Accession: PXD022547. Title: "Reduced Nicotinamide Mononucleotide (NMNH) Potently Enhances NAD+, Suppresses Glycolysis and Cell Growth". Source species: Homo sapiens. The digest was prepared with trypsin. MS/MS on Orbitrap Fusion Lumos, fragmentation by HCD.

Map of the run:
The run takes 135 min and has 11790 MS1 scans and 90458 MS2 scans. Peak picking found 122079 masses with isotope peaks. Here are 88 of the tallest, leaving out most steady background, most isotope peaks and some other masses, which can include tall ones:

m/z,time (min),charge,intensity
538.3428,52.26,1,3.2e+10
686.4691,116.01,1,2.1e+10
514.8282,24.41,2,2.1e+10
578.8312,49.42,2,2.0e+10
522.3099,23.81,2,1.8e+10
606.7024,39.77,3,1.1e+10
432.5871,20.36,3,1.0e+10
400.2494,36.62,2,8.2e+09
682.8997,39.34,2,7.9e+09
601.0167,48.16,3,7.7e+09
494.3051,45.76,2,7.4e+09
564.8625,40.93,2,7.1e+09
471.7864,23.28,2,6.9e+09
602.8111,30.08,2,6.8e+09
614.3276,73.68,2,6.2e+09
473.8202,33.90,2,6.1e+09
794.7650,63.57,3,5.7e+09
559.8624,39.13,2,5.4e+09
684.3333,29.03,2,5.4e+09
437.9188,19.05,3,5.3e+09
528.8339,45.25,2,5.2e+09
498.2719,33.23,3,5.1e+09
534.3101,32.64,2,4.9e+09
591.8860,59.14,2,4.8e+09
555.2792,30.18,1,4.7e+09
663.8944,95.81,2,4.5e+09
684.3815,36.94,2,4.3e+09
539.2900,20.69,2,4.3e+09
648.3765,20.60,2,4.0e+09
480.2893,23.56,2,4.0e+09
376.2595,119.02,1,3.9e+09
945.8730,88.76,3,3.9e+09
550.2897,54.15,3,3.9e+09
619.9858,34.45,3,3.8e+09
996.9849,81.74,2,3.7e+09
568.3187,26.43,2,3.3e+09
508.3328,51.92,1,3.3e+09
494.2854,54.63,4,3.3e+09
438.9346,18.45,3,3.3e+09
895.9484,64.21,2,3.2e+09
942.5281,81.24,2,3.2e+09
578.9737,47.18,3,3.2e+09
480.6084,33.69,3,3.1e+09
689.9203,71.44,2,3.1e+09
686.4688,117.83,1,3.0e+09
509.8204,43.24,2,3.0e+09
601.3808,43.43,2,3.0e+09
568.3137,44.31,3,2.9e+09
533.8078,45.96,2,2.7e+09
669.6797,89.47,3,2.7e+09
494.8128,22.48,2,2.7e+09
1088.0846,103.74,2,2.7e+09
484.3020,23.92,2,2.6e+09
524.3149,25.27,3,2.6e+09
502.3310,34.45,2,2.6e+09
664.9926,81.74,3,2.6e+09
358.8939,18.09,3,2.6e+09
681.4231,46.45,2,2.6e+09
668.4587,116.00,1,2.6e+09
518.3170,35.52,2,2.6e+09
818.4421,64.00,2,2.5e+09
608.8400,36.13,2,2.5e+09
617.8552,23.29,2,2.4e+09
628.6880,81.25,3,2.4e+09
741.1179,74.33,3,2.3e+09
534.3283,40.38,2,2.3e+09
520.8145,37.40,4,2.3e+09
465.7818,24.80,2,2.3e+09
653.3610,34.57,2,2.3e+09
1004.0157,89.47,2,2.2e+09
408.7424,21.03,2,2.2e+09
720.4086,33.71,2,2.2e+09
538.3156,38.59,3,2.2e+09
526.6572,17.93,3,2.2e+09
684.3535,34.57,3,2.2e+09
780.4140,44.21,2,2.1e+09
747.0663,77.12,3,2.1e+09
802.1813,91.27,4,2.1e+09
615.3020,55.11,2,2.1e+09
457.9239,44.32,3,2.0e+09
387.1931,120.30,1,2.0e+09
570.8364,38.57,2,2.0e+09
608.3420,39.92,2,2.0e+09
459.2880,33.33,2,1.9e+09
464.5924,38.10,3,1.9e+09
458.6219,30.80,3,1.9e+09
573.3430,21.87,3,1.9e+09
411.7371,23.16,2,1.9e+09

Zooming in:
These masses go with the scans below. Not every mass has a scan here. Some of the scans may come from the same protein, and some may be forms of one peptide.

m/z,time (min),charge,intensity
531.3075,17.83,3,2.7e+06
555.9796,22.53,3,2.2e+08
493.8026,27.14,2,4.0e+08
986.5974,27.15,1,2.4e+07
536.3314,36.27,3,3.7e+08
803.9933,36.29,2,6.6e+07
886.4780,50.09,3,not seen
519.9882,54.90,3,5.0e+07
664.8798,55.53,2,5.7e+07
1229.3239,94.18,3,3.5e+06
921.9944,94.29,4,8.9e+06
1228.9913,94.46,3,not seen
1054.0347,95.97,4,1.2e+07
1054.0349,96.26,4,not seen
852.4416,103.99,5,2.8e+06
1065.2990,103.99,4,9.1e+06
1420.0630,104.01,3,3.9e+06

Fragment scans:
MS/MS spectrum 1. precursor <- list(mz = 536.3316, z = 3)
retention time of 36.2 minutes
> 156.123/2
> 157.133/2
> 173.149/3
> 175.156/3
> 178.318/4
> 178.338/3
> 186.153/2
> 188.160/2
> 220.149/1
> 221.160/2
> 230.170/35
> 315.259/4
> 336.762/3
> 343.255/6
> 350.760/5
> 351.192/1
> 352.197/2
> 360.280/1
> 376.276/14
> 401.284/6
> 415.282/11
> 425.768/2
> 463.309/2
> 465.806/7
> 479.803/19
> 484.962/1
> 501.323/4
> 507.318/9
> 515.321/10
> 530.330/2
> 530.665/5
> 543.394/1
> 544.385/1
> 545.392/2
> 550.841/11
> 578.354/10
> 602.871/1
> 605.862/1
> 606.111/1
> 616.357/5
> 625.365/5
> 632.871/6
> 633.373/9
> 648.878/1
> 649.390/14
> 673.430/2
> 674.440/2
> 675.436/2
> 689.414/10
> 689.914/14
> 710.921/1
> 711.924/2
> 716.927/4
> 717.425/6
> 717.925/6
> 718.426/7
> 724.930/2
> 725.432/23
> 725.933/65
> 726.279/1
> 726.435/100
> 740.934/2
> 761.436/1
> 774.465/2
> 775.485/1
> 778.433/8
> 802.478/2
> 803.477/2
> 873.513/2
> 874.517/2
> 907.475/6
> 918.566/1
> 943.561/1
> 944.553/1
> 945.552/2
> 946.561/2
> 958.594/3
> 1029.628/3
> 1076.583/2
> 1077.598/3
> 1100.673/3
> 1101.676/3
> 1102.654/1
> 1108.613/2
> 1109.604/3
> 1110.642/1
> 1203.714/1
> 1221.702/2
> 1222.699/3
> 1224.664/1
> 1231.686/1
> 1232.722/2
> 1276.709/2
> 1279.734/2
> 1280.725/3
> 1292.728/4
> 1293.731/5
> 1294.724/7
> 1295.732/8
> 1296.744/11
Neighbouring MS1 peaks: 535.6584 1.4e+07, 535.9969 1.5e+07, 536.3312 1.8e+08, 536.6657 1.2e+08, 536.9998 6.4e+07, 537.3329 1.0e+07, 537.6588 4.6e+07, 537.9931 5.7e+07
Labelled peaks: 230.170 = intact tag; 315.259 = a1; 343.255 = b1; 350.760 = b2++; 376.276 = y1; 415.282 = b3++; 479.803 = b4++; 507.318 = y2; 515.321 = b5++; 530.330 = precursor-H2O+++; 550.841 = b6++; 578.354 = y3; 616.357 = b7++; 632.871 = y7++; 633.373 = y7++ M+1; 649.390 = y4; 778.433 = y5; 907.475 = y6; 958.594 = b4; 1029.628 = b5; 1100.673 = b6; 1101.676 = b6 M+1
Hits:
1. [TMT6plex]-LK[TMT6plex]EEAAMK[TMT6plex] (99%)

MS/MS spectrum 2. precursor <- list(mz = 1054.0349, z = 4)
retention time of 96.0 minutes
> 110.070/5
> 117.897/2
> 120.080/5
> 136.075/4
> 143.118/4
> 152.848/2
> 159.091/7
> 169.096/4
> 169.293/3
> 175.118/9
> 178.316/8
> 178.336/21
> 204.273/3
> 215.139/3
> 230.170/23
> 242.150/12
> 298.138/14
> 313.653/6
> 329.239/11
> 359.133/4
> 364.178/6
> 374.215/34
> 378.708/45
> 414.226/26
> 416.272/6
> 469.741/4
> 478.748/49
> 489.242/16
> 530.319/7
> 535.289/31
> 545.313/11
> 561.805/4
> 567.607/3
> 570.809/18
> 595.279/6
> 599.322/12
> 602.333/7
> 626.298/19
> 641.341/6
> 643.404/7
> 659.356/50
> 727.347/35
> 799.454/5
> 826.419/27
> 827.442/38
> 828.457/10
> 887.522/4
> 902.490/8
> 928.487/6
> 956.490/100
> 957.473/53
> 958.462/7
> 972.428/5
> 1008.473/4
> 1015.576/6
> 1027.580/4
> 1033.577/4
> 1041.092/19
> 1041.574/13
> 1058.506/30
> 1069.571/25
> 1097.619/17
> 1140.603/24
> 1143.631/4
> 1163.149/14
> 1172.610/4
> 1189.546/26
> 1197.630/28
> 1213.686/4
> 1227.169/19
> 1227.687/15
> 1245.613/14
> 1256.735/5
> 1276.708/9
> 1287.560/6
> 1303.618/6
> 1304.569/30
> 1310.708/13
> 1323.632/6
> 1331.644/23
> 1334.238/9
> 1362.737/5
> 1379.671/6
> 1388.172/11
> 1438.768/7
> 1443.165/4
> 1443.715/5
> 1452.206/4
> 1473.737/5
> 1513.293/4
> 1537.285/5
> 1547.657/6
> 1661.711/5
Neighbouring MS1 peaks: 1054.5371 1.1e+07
Labelled peaks: 110.070 = imm. H; 159.091 = imm. W; 169.096 = int. PA; 175.118 = y1; 230.170 = intact tag; 242.150 = int. LQ; 298.138 = int. PAE; 313.653 = y5++; 329.239 = b1; 359.133 = int. GWD; 364.178 = y6++; 374.215 = y3; 416.272 = b2; 489.242 = y4; 545.313 = b3; 595.279 = y10++; 602.333 = b4; 626.298 = y5; 641.341 = b5-H2O; 659.356 = b5; 727.347 = y6; 799.454 = a7; 826.419 = y7; 827.442 = b7; 928.487 = a8; 956.490 = b8; 1041.092 = b17++; 1041.574 = a9; 1058.506 = y9; 1069.571 = b9; 1097.619 = b18++; 1140.603 = b10; 1163.149 = b19++; 1189.546 = y10; 1197.630 = b11; 1227.169 = b20++; 1245.613 = y19++; 1276.708 = b21++; 1287.560 = y11-NH3; 1304.569 = y11; 1310.708 = b12; 1331.644 = y21++; 1379.671 = y22-NH3++; 1388.172 = y22++; 1438.768 = b13; 1443.715 = y23-NH3++; 1452.206 = y23++; 1537.285 = y25++; 1547.657 = y13; 1661.711 = y14
Hits:
1. [TMT6plex]-VSEGGPAEIAGLQIGDK[TMT6plex]IMQVNGWDMTMVTHDQAR (99%)

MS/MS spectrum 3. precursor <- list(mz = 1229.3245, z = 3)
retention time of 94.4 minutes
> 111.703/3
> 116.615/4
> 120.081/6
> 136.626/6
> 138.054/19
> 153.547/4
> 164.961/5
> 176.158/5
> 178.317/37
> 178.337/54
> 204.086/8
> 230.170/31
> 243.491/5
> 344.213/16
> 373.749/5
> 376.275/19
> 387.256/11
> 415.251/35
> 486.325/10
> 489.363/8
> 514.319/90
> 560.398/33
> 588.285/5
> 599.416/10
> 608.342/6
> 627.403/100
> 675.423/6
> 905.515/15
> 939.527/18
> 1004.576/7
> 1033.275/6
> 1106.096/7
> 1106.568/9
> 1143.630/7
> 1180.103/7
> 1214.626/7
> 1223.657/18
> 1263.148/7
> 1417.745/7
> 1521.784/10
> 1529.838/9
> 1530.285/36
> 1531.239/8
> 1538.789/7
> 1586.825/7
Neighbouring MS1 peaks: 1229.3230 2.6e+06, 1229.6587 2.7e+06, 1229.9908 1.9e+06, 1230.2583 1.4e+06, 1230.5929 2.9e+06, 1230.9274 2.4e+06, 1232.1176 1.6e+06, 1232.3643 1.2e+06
Labelled peaks: 120.081 = imm. F; 230.170 = intact tag; 344.213 = b1; 376.275 = y1; 387.256 = a2; 415.251 = b2; 486.325 = a3; 489.363 = y2; 514.319 = b3; 560.398 = y3; 627.403 = b4; 675.423 = y4; 905.515 = y6; 939.527 = y12++; 1004.576 = y7; 1143.630 = b8; 1263.148 = y18-NH3++
Hits:
1. [TMT6plex]-NAVIPQYQALFSMDK[TMT6plex]C[Carbamidomethyl]ELNVTEDALK[TMT6plex] picked at isotope +1 (80%)
2. [TMT6plex]-NAVIPQYQALFSMDK[TMT6plex]C[Carbamidomethyl]ELN[Deamidated]VTEDALK[TMT6plex] (5%)
Either deamidation, or the instrument picked a heavier isotope.

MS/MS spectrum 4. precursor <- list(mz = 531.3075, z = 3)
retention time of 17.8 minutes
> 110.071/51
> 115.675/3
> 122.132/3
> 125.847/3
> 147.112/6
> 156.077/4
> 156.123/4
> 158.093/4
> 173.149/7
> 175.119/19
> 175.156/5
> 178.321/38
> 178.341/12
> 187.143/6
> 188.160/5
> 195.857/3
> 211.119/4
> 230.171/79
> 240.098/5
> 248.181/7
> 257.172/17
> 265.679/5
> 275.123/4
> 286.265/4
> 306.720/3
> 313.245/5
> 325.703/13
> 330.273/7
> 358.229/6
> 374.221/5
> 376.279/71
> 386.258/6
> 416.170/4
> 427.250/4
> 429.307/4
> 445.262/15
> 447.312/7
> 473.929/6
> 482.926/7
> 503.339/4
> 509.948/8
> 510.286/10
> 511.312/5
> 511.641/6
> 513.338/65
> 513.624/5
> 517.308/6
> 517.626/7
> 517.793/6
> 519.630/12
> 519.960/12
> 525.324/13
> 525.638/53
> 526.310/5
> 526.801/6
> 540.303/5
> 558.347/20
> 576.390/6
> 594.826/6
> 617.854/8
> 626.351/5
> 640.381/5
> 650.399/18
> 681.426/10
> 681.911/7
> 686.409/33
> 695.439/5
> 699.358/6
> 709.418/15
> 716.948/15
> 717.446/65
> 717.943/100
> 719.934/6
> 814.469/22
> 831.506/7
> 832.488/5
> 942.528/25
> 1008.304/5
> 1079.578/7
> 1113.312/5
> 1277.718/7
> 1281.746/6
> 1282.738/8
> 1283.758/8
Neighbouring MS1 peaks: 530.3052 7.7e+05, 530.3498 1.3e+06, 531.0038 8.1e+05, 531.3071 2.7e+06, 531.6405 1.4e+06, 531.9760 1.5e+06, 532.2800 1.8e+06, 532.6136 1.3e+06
Labelled peaks: 110.071 = imm. H; 230.171 = intact tag; 257.172 = y2++; 325.703 = y3++; 358.229 = b1; 376.279 = y1; 427.250 = b2-H2O; 445.262 = b2; 513.338 = y2; 517.793 = y6++; 525.638 = precursor-NH3+++; 540.303 = b7++; 558.347 = b3; 617.854 = y8++; 650.399 = y3; 686.409 = b4; 814.469 = b5; 942.528 = b6; 1079.578 = b7
Hits:
1. [TMT6plex]-QSLQQQHHK[TMT6plex] (99%)

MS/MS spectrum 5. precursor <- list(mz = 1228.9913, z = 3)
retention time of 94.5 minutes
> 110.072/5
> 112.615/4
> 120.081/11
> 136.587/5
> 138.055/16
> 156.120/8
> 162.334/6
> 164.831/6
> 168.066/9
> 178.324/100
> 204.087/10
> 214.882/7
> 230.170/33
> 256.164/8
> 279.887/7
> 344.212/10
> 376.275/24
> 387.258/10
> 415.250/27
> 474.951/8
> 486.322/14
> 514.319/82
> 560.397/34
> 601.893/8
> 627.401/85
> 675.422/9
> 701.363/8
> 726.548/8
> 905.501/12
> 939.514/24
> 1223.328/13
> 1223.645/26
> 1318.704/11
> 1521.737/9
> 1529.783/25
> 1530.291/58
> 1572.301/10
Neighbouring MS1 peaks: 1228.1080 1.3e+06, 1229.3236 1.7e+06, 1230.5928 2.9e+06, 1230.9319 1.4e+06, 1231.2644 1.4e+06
Labelled peaks: 120.081 = imm. F; 230.170 = intact tag; 344.212 = b1; 376.275 = y1; 387.258 = a2; 415.250 = b2; 486.322 = a3; 514.319 = b3; 560.397 = y3; 627.401 = b4; 675.422 = y4; 701.363 = int. PQYQAL; 939.514 = y12++; 1529.783 = y22++; 1530.291 = y22++ M+1
Hits:
1. [TMT6plex]-NAVIPQYQALFSMDK[TMT6plex]C[Carbamidomethyl]ELNVTEDALK[TMT6plex] (90%)

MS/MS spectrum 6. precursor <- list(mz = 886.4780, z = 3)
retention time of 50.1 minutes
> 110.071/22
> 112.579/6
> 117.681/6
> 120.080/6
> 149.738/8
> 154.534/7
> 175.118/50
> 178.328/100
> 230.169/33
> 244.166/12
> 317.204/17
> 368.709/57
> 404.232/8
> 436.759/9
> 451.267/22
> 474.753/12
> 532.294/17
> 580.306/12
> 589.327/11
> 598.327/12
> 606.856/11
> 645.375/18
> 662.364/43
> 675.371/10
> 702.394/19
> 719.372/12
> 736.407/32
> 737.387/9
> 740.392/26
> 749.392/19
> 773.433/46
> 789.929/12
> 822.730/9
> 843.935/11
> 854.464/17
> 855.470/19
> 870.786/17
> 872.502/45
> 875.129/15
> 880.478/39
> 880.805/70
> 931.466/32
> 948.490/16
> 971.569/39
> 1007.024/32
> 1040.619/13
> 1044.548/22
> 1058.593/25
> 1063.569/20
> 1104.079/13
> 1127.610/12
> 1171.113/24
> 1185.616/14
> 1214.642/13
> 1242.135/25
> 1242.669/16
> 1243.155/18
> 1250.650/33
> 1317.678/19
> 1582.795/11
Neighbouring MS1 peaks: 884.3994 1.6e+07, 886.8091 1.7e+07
Labelled peaks: 110.071 = imm. H; 175.118 = y1; 230.169 = intact tag; 317.204 = b1; 368.709 = y5++; 404.232 = b2; 451.267 = y3; 474.753 = y7++; 532.294 = b3; 580.306 = y4; 589.327 = b10-H2O++; 598.327 = b10++; 645.375 = b4; 662.364 = b11++; 702.394 = b5; 719.372 = y5-NH3; 736.407 = y5; 740.392 = b13-H2O++; 749.392 = b13++; 773.433 = b6; 789.929 = b14-H2O++; 843.935 = y14++; 855.470 = b15++; 872.502 = b7; 880.478 = precursor-H2O+++; 880.805 = precursor-NH3+++; 931.466 = y7-NH3; 948.490 = y7; 971.569 = b8; 1007.024 = y18++; 1044.548 = y8-NH3; 1058.593 = b9; 1063.569 = y19++; 1104.079 = b19++; 1127.610 = y20++; 1171.113 = y21++; 1185.616 = b20++; 1317.678 = y11-NH3; 1582.795 = y13-NH3
Hits:
1. [TMT6plex]-SSQIGAVVSHQSSVIPDREYLR (99%)

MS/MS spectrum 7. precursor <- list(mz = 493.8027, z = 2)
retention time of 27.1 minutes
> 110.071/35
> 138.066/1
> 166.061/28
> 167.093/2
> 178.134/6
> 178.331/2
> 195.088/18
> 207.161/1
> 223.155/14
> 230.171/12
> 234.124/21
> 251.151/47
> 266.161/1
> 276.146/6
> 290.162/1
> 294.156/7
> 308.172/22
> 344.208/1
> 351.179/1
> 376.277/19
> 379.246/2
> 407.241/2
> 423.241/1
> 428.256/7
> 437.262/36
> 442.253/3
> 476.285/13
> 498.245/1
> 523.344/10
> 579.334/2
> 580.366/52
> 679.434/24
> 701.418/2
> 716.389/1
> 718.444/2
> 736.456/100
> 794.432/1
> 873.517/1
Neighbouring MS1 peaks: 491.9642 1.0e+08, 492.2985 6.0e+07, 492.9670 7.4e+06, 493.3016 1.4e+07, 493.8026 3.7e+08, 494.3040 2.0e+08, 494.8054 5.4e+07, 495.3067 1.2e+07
Labelled peaks: 110.071 = imm. H; 167.093 = int. HG-CO; 195.088 = int. HG; 223.155 = a2; 230.171 = intact tag; 251.151 = b2; 290.162 = b3-H2O; 294.156 = int. HGV; 308.172 = b3; 351.179 = int. HGVG; 376.277 = y1; 379.246 = a4; 407.241 = b4; 437.262 = y6++; 523.344 = y2; 580.366 = y3; 679.434 = y4; 736.456 = y5; 873.517 = y6
Hits:
1. IHGVGFK[TMT6plex] (99%)

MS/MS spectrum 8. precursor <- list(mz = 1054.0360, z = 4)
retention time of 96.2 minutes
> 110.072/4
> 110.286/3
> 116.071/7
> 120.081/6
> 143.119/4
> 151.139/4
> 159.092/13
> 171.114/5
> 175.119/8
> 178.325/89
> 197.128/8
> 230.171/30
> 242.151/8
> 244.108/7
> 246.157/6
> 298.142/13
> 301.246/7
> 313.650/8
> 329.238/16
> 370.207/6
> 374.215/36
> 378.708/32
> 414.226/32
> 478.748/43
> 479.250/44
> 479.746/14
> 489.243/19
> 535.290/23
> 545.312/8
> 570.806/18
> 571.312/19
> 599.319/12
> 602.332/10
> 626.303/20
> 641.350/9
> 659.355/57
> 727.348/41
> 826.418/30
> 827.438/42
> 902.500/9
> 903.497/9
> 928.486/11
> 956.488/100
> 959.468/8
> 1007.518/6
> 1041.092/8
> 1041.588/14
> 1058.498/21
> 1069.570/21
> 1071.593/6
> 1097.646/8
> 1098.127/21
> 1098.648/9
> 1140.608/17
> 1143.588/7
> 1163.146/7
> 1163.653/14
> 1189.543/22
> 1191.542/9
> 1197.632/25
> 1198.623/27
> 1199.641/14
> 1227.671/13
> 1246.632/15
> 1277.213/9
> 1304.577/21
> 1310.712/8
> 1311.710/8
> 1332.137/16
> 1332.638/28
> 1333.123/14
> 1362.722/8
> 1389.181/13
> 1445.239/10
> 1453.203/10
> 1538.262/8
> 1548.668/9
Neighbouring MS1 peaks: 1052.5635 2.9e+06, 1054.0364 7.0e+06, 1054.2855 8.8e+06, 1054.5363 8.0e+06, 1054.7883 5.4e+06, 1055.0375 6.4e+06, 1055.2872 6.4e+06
The same precursor as scan 2 and at about the same time. The peaks in common include scan 2's y4, y5, y5++, y6, y7, y9, y10 and y11.
Labelled peaks: 110.072 = imm. H; 143.119 = int. GL-CO; 159.092 = imm. W; 171.114 = int. GL; 175.119 = y1; 230.171 = intact tag; 242.151 = int. LQ; 244.108 = int. GW; 246.157 = y2; 298.142 = int. PAE; 301.246 = a1; 313.650 = y5++; 329.238 = b1; 370.207 = int. AGLQ; 374.215 = y3; 489.243 = y4; 545.312 = b3; 602.332 = b4; 626.303 = y5; 641.350 = b5-H2O; 659.355 = b5; 727.348 = y6; 826.418 = y7; 827.438 = b7; 956.488 = b8; 1041.092 = b17++; 1041.588 = b17++ M+1; 1058.498 = y9; 1069.570 = b9; 1140.608 = b10; 1163.146 = b19++; 1163.653 = b19++ M+1; 1189.543 = y10; 1197.632 = b11; 1304.577 = y11; 1310.712 = b12; 1311.710 = b12 M+1
Hits:
1. [TMT6plex]-VSEGGPAEIAGLQIGDK[TMT6plex]IMQVNGWDMTMVTHDQAR (99%)

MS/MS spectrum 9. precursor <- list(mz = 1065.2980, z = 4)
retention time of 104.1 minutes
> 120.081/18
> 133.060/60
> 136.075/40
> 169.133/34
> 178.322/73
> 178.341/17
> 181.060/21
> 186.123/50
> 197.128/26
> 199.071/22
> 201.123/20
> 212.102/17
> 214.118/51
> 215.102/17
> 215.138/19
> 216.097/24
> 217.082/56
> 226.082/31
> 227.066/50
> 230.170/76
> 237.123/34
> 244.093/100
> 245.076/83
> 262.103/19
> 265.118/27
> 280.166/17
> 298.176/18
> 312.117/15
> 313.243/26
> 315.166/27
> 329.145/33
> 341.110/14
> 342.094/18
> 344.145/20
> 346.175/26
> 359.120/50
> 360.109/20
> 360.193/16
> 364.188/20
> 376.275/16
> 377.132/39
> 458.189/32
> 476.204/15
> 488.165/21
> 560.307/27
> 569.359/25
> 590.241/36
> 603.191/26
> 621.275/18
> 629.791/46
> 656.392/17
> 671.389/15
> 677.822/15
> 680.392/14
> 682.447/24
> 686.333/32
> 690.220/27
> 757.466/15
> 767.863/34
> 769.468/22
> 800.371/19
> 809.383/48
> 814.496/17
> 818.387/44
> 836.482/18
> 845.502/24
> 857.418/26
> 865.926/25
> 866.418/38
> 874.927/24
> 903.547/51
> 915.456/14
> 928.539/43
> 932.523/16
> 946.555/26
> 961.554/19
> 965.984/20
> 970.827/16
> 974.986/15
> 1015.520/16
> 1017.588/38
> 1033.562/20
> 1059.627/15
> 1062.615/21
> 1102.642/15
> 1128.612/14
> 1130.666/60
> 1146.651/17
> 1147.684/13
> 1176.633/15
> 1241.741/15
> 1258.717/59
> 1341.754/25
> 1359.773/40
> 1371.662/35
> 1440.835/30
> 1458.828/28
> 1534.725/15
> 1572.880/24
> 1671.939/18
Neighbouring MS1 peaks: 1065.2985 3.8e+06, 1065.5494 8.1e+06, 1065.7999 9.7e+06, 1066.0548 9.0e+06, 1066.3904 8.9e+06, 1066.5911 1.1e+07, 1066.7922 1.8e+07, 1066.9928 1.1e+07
Labelled peaks: 120.081 = imm. F; 133.060 = y1; 136.075 = imm. Y; 169.133 = int. VP-CO; 186.123 = int. VN-CO; 197.128 = int. VP; 201.123 = int. VT; 212.102 = int. PN; 214.118 = int. VN; 215.102 = int. VD; 215.138 = int. TL; 216.097 = a2; 226.082 = b2-H2O; 227.066 = b2-NH3; 230.170 = intact tag; 237.123 = int. YT-CO; 244.093 = b2; 245.076 = y2-NH3; 262.103 = y2; 265.118 = int. YT; 280.166 = int. PVT-H2O; 298.176 = int. PVT; 315.166 = int. TVN; 329.145 = int. NVD; 341.110 = b3-H2O; 342.094 = b3-NH3; 344.145 = int. VDE; 346.175 = int. VTY-H2O; 359.120 = b3; 360.109 = y3-NH3; 360.193 = int. YVP; 364.188 = int. VTY; 377.132 = y3; 458.189 = y4-H2O; 476.204 = y4; 488.165 = b4; 569.359 = int. PNK[TMT6plex]; 590.241 = y5; 603.191 = b5; 621.275 = b9-NH3++; 629.791 = b9++; 656.392 = int. SPNK[TMT6plex]; 677.822 = b10-NH3++; 682.447 = int. PNK[TMT6plex]L; 686.333 = b10++; 690.220 = b6; 767.863 = b11++; 809.383 = b12-H2O++; 818.387 = b12++; 845.502 = int. PNK[TMT6plex]LY; 865.926 = b13-H2O++; 866.418 = b13-NH3++; 874.927 = b13++; 903.547 = int. PVTTFK[TMT6plex]; 915.456 = b14-H2O++; 946.555 = int. PNK[TMT6plex]LYT; 965.984 = b15-H2O++; 974.986 = b15++; 1371.662 = b10; 1534.725 = b11
Hits:
1. NEDEDSPNK[TMT6plex]LYTLVTYVPVTTFK[TMT6plex]NLQTVNVDEN (99%)

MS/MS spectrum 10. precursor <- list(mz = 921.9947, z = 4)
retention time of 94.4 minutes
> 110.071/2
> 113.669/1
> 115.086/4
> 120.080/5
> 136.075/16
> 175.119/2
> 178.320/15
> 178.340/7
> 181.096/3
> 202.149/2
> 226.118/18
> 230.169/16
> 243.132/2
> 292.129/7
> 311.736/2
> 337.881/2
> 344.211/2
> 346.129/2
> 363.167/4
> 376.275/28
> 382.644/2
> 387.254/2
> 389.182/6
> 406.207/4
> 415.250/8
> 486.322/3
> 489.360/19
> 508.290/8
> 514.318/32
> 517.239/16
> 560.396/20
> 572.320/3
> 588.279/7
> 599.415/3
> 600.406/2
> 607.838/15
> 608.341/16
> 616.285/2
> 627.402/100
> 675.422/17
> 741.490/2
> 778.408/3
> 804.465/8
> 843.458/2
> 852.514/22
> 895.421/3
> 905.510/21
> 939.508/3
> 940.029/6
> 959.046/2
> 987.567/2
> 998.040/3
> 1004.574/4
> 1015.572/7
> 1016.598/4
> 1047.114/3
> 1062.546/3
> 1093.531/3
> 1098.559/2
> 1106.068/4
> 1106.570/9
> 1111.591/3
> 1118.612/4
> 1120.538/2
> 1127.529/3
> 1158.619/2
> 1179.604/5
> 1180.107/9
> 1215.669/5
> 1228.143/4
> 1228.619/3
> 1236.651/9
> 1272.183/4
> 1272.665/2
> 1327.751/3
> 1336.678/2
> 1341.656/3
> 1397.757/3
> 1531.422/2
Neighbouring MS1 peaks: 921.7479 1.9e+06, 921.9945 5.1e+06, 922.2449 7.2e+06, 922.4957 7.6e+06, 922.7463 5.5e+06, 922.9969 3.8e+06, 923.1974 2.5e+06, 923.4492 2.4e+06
The same neutral mass as scan 5, at another charge and at about the same time. Recurring here: that scan's b1, b2, b3, b4, y1, y3, y4 and y12++.
Labelled peaks: 120.080 = imm. F; 136.075 = imm. Y; 226.118 = int. PQ; 230.169 = intact tag; 243.132 = int. EL; 292.129 = int. QY; 344.211 = b1; 363.167 = int. YQA; 376.275 = y1; 387.254 = a2; 389.182 = int. PQY; 415.250 = b2; 486.322 = a3; 489.360 = y2; 514.318 = b3; 517.239 = int. PQYQ; 560.396 = y3; 588.279 = int. PQYQA; 607.838 = y9-NH3++; 608.341 = y9-NH3++ M+1; 627.402 = b4; 675.422 = y4; 804.465 = y5; 852.514 = b6; 905.510 = y6; 939.508 = y12++; 987.567 = y7-NH3; 1004.574 = y7; 1015.572 = b7; 1062.546 = y14++; 1106.068 = y15++; 1118.612 = y8; 1179.604 = y16++; 1180.107 = y16++ M+1; 1327.751 = b10
Hits:
1. [TMT6plex]-NAVIPQYQALFSMDK[TMT6plex]C[Carbamidomethyl]ELNVTEDALK[TMT6plex] (99%)

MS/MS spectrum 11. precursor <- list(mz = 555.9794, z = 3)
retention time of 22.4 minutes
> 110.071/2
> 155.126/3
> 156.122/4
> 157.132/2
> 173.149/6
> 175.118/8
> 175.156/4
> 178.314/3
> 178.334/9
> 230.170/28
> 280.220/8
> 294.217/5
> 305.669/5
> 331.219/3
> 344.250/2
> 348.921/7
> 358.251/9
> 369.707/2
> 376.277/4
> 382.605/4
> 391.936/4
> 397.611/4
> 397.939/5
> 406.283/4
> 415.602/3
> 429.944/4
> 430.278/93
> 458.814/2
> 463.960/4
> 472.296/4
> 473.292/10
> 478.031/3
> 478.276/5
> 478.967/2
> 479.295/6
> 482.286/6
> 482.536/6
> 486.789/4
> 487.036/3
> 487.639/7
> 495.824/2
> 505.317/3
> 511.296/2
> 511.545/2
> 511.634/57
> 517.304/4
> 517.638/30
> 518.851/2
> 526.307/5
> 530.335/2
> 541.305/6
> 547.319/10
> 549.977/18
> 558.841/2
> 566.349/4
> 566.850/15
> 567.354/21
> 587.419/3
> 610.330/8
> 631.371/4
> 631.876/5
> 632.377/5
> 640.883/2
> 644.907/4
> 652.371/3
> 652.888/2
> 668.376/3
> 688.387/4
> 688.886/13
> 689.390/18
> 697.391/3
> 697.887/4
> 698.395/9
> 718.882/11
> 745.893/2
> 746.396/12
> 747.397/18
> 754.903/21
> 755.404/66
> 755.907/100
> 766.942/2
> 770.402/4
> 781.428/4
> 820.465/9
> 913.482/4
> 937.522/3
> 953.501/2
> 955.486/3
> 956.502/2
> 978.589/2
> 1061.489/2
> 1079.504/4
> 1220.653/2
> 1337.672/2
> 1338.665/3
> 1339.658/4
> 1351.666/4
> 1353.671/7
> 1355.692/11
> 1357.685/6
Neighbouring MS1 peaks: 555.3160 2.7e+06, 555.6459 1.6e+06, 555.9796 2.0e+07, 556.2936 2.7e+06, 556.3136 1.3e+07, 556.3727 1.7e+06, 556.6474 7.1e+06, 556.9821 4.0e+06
Labelled peaks: 230.170 = intact tag; 294.217 = b1++; 358.251 = b2++; 549.977 = precursor-H2O+++; 587.419 = b1; 644.907 = b5++; 766.942 = b7++; 1061.489 = y7-H2O; 1079.504 = y7
Hits:
1. [TMT6plex]-K[TMT6plex]QK[TMT6plex]TDEDD (80%)
2. something unlisted (20%)

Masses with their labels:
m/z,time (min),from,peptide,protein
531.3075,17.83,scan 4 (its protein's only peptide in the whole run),[TMT6plex]-QSLQQQHHK[TMT6plex],WDR46 (rests on one peptide)
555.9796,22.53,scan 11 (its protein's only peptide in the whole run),[TMT6plex]-K[TMT6plex]QK[TMT6plex]TDEDD (uncertain),"PTMA, if the peptide is right (rests on one peptide)"
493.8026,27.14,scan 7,IHGVGFK[TMT6plex],RPL31
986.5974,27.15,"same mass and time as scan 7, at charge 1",IHGVGFK[TMT6plex],RPL31
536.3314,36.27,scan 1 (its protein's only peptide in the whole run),[TMT6plex]-LK[TMT6plex]EEAAMK[TMT6plex],FAM162A (rests on one peptide)
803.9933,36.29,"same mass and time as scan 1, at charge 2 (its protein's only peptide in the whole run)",[TMT6plex]-LK[TMT6plex]EEAAMK[TMT6plex],FAM162A (rests on one peptide)
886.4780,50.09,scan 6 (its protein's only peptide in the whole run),[TMT6plex]-SSQIGAVVSHQSSVIPDREYLR,PNPO (rests on one peptide)
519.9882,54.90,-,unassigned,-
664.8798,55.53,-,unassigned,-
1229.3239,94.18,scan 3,[TMT6plex]-NAVIPQYQALFSMDK[TMT6plex]C[Carbamidomethyl]ELNVTEDALK[TMT6plex] picked at isotope +1 (uncertain),CLPX
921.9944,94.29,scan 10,[TMT6plex]-NAVIPQYQALFSMDK[TMT6plex]C[Carbamidomethyl]ELNVTEDALK[TMT6plex],CLPX
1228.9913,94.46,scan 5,[TMT6plex]-NAVIPQYQALFSMDK[TMT6plex]C[Carbamidomethyl]ELNVTEDALK[TMT6plex],CLPX
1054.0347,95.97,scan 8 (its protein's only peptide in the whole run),[TMT6plex]-VSEGGPAEIAGLQIGDK[TMT6plex]IMQVNGWDMTMVTHDQAR,TAX1BP3 (rests on one peptide)
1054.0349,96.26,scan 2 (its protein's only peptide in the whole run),[TMT6plex]-VSEGGPAEIAGLQIGDK[TMT6plex]IMQVNGWDMTMVTHDQAR,TAX1BP3 (rests on one peptide)
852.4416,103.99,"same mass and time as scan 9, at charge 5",NEDEDSPNK[TMT6plex]LYTLVTYVPVTTFK[TMT6plex]NLQTVNVDEN,RPL31
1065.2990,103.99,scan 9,NEDEDSPNK[TMT6plex]LYTLVTYVPVTTFK[TMT6plex]NLQTVNVDEN,RPL31
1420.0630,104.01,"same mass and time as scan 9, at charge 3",NEDEDSPNK[TMT6plex]LYTLVTYVPVTTFK[TMT6plex]NLQTVNVDEN,RPL31

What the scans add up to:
- Scans 7 and 9: 2 peptides of Large ribosomal subunit protein eL31 (RPL31, P62899). These scans cover residues 33-39 and 93-125 of its 125 residues.